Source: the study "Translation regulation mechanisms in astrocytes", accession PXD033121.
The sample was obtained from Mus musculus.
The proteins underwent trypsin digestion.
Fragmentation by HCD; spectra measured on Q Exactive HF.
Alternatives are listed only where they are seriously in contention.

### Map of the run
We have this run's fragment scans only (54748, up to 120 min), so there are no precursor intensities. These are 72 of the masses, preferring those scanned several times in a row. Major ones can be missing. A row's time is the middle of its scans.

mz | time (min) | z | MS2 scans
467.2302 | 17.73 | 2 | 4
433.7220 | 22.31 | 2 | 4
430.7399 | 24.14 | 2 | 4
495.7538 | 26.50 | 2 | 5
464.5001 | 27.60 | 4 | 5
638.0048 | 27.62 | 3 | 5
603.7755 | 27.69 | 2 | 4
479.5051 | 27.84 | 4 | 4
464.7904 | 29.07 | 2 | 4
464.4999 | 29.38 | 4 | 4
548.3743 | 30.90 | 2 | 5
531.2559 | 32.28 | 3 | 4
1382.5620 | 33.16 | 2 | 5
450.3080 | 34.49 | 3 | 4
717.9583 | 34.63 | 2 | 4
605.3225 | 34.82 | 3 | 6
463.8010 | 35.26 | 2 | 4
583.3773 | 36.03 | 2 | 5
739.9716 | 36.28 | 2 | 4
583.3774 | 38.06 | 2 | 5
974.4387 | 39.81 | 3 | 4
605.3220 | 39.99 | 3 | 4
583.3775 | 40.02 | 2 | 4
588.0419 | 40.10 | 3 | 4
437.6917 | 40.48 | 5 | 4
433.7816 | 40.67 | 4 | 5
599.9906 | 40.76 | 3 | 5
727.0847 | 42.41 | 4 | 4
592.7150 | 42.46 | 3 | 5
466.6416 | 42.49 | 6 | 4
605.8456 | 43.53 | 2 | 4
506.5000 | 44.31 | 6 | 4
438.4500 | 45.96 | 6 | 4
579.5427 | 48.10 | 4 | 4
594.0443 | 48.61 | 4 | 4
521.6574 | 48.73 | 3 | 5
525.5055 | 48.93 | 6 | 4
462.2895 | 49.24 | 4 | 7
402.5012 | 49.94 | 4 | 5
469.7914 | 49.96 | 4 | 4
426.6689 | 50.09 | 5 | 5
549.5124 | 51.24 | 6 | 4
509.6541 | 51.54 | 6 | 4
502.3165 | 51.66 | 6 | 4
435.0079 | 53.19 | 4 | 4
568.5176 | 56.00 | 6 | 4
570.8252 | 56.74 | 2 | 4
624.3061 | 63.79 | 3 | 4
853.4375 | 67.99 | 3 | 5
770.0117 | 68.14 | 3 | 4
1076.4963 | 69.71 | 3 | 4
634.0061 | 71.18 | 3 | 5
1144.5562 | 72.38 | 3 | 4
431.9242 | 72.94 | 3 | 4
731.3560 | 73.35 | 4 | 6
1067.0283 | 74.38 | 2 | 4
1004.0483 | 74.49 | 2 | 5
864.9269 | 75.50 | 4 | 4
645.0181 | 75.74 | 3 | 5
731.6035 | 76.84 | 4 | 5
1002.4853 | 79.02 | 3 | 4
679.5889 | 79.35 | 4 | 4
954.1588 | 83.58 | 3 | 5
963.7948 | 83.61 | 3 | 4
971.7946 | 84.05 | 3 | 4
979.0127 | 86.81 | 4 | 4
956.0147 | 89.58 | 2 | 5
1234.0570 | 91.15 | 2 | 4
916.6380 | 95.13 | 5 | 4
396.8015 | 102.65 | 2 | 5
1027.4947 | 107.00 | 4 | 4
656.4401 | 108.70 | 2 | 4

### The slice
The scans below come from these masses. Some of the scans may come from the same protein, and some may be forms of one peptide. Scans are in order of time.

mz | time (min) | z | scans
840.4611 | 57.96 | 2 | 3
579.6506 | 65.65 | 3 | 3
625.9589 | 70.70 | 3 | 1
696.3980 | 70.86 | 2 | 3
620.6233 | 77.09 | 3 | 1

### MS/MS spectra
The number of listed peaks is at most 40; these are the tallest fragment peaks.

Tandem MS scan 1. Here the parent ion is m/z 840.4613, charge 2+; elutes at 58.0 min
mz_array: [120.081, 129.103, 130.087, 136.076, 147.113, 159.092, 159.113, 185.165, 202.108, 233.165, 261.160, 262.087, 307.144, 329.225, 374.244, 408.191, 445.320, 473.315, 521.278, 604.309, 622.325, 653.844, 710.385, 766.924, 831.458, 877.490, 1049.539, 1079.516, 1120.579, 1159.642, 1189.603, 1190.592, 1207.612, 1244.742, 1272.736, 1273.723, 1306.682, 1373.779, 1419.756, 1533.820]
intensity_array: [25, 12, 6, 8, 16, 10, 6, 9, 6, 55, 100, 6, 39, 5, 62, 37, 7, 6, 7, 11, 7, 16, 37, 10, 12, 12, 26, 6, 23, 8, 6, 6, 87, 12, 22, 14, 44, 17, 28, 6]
Ranking:
- FLLVSAGDRVTITC[+57.0215]K, confident
From: Immunoglobulin kappa variable 6-32 (Igkv6-32, A0A140T8N9)
Labelled peaks: b2 at 261.160, y11 at 1207.612, b3 at 374.244, a2 at 233.165, y12 at 1306.682, y2 at 307.144, y3 at 408.191, y13^2+ at 710.385, y13 at 1419.756, y9 at 1049.539, imm. F at 120.081, y10 at 1120.579, b12 at 1272.736, b13 at 1373.779, y1 at 147.113, y12^2+ at 653.844, y7 at 877.490, y1-18 at 129.103, p-18^2+ at 831.458, a12 at 1244.742, y11^2+ at 604.309, y14^2+ at 766.924, b11 at 1159.642, y4 at 521.278, a4 at 445.320, y5 at 622.325, y11-17 at 1190.592, y11-18 at 1189.603, b14 at 1533.820, internal TC[+57.0215] at 262.087, b4 at 473.315, y1-17 at 130.087

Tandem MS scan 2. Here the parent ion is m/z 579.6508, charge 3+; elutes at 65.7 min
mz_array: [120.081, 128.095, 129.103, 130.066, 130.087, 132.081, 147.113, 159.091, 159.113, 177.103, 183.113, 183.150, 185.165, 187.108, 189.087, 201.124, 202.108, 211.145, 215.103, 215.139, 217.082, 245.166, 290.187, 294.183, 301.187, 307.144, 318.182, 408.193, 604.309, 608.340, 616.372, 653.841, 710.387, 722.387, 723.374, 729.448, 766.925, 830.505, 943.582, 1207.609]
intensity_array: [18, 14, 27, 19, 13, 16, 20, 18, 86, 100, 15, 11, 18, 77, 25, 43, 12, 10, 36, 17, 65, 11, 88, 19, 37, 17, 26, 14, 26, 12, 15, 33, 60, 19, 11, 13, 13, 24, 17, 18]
Relative to scan 1, the neutral mass is about 57.02 Da heavier. Recurring here: that scan's y1, y2, y3, y11, y11^2+, y12^2+, y13^2+ and y14^2+. Shifted by that mass: that scan's b2 to 318.182.
Ranking:
- [+57.0215]-FLLVSAGDRVTITC[+57.0215]K, likely
From: Immunoglobulin kappa variable 6-32 (Igkv6-32, A0A140T8N9), if the peptide is right
Labelled peaks: a1 at 177.103, a2 at 290.187, y13^2+ at 710.387, y12^2+ at 653.841, y1-18 at 129.103, y11^2+ at 604.309, b2 at 318.182, y1 at 147.113, y11 at 1207.609, imm. F at 120.081, y2 at 307.144, y3 at 408.193, y1-17 at 130.087, y14^2+ at 766.925

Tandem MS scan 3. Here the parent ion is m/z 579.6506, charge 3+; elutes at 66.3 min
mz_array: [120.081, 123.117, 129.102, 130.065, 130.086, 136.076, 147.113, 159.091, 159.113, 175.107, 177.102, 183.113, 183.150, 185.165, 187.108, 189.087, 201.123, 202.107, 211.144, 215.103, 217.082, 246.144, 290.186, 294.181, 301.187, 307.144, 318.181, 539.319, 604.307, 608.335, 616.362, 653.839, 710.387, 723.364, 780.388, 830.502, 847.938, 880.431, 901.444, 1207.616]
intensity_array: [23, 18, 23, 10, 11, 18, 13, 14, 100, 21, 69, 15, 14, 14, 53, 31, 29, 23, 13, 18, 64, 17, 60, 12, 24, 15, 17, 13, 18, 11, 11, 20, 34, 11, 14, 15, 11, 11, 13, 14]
Ranking:
- [+57.0215]-FLLVSAGDRVTITC[+57.0215]K, unlikely
From: Immunoglobulin kappa variable 6-32 (Igkv6-32, A0A140T8N9), if the peptide is right
Labelled peaks: a1 at 177.102, a2 at 290.186, y13^2+ at 710.387, y1-18 at 129.102, imm. F at 120.081, y12^2+ at 653.839, y11^2+ at 604.307, b2 at 318.181, y2 at 307.144, y11 at 1207.616, y1 at 147.113, y1-17 at 130.086

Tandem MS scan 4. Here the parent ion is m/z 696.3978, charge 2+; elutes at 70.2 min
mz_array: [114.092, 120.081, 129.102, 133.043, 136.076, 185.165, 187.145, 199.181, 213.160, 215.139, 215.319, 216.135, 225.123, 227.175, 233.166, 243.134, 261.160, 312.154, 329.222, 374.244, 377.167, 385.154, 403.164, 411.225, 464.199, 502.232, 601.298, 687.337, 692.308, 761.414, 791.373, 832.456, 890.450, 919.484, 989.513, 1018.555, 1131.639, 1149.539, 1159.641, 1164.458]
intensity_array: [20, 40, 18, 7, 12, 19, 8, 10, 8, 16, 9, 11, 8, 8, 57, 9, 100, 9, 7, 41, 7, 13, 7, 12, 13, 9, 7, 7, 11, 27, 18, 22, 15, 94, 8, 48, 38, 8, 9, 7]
Compared with scan 1, the neutral mass is about 288.13 Da lighter. Shared peaks include scan 1's b2, b3 and b11. Shifted by that mass: scan 1's y9 to 761.414 (y7 here), y10 to 832.456 (y8 here), y11 to 919.484 (y9 here), y12 to 1018.555 (y10 here), y13 to 1131.639 (y11 here).
Ranking:
- FLLVSAGDRVTIT, confident
From: Immunoglobulin kappa variable 6-32 (Igkv6-32, A0A140T8N9)
Labelled peaks: b2 at 261.160, y9 at 919.484, a2 at 233.166, y10 at 1018.555, b3 at 374.244, imm. F at 120.081, y11 at 1131.639, y7 at 761.414, y8 at 832.456, internal LV-28 at 185.165, y2-18 at 215.139, internal LL-28 at 199.181, b11 at 1159.641, internal LV at 213.160, internal LL at 227.175

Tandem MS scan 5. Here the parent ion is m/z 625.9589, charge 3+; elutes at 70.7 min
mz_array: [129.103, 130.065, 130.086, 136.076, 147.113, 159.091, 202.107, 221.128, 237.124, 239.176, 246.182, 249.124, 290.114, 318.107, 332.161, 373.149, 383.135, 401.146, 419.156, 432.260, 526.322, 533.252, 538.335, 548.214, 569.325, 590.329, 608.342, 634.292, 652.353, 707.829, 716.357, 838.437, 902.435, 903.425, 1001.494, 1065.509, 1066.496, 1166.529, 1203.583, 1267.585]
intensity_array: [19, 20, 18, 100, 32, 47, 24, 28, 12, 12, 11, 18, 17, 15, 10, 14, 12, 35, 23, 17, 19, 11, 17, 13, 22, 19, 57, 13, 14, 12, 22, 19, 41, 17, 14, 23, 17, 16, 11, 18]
Ranking:
- ASGYTFPSYWM[+15.9949]HWVK, confident
From: IgM heavy chain VDJ region (X5J523)
Labelled peaks: imm. Y at 136.076, imm. W at 159.091, y6 at 902.435, y1 at 147.113, y7 at 1065.509, y4 at 569.325, y5 at 716.357, y1-18 at 129.103, y6-64 at 838.437, y1-17 at 130.086, y3 at 432.260, y7-64 at 1001.494, y5-64 at 652.353, y2 at 246.182, y7^2+ at 533.252, internal FPS at 332.161

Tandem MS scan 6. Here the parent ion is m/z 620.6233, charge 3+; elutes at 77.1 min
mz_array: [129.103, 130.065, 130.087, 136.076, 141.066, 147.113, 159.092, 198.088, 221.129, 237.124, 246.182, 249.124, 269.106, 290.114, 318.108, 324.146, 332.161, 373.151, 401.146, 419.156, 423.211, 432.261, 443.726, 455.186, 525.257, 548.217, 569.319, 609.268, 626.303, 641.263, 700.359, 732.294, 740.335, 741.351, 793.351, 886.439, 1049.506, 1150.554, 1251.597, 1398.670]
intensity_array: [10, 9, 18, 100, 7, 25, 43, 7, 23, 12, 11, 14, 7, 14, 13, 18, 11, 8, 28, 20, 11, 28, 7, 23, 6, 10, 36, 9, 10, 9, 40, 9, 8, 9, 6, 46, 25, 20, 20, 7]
Compared with scan 5, the neutral mass is about 16.01 Da lighter. Recurring here: scan 5's y1, y2, y3 and y4. Moved by the same mass, divided by the ion's charge: scan 5's y5 to 700.359, y6 to 886.439, y7 to 1049.506, y7^2+ to 525.257.
Ranking:
- ASGYTFPSYWMHWVK, confident
From: IgM heavy chain VDJ region (X5J523)
Labelled peaks: imm. Y at 136.076, y6 at 886.439, imm. W at 159.092, y5 at 700.359, y4 at 569.319, y3 at 432.261, y1 at 147.113, y7 at 1049.506, internal WMH at 455.186, internal TF-28 at 221.129, y1-17 at 130.087, internal HW at 324.146, internal TF at 249.124, internal FPS at 332.161, y2 at 246.182, internal HWV at 423.211, y1-18 at 129.103, y11^2+ at 741.351, b6-18 at 609.268, internal WMHW at 641.263, internal MH at 269.106, b2-18 at 141.066, b3-18 at 198.088, y6^2+ at 443.726, y7^2+ at 525.257, b8-18 at 793.351

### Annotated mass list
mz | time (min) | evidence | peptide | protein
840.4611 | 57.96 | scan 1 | FLLVSAGDRVTITC[+57.0215]K | Igkv6-32
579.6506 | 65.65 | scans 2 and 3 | [+57.0215]-FLLVSAGDRVTITC[+57.0215]K (uncertain) | Igkv6-32, if the peptide is right
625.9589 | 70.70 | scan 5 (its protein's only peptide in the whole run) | ASGYTFPSYWM[+15.9949]HWVK | IgM heavy chain VDJ region (X5J523) (rests on one peptide)
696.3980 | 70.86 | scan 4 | FLLVSAGDRVTIT | Igkv6-32
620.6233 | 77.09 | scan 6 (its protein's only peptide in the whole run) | ASGYTFPSYWMHWVK | IgM heavy chain VDJ region (X5J523) (rests on one peptide)

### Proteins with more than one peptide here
- Scans 1 and 4: 2 peptides of Immunoglobulin kappa variable 6-32 (Igkv6-32, A0A140T8N9). These scans cover residues 30-44 of its 115 residues. Scans 2 and 3 may belong here too.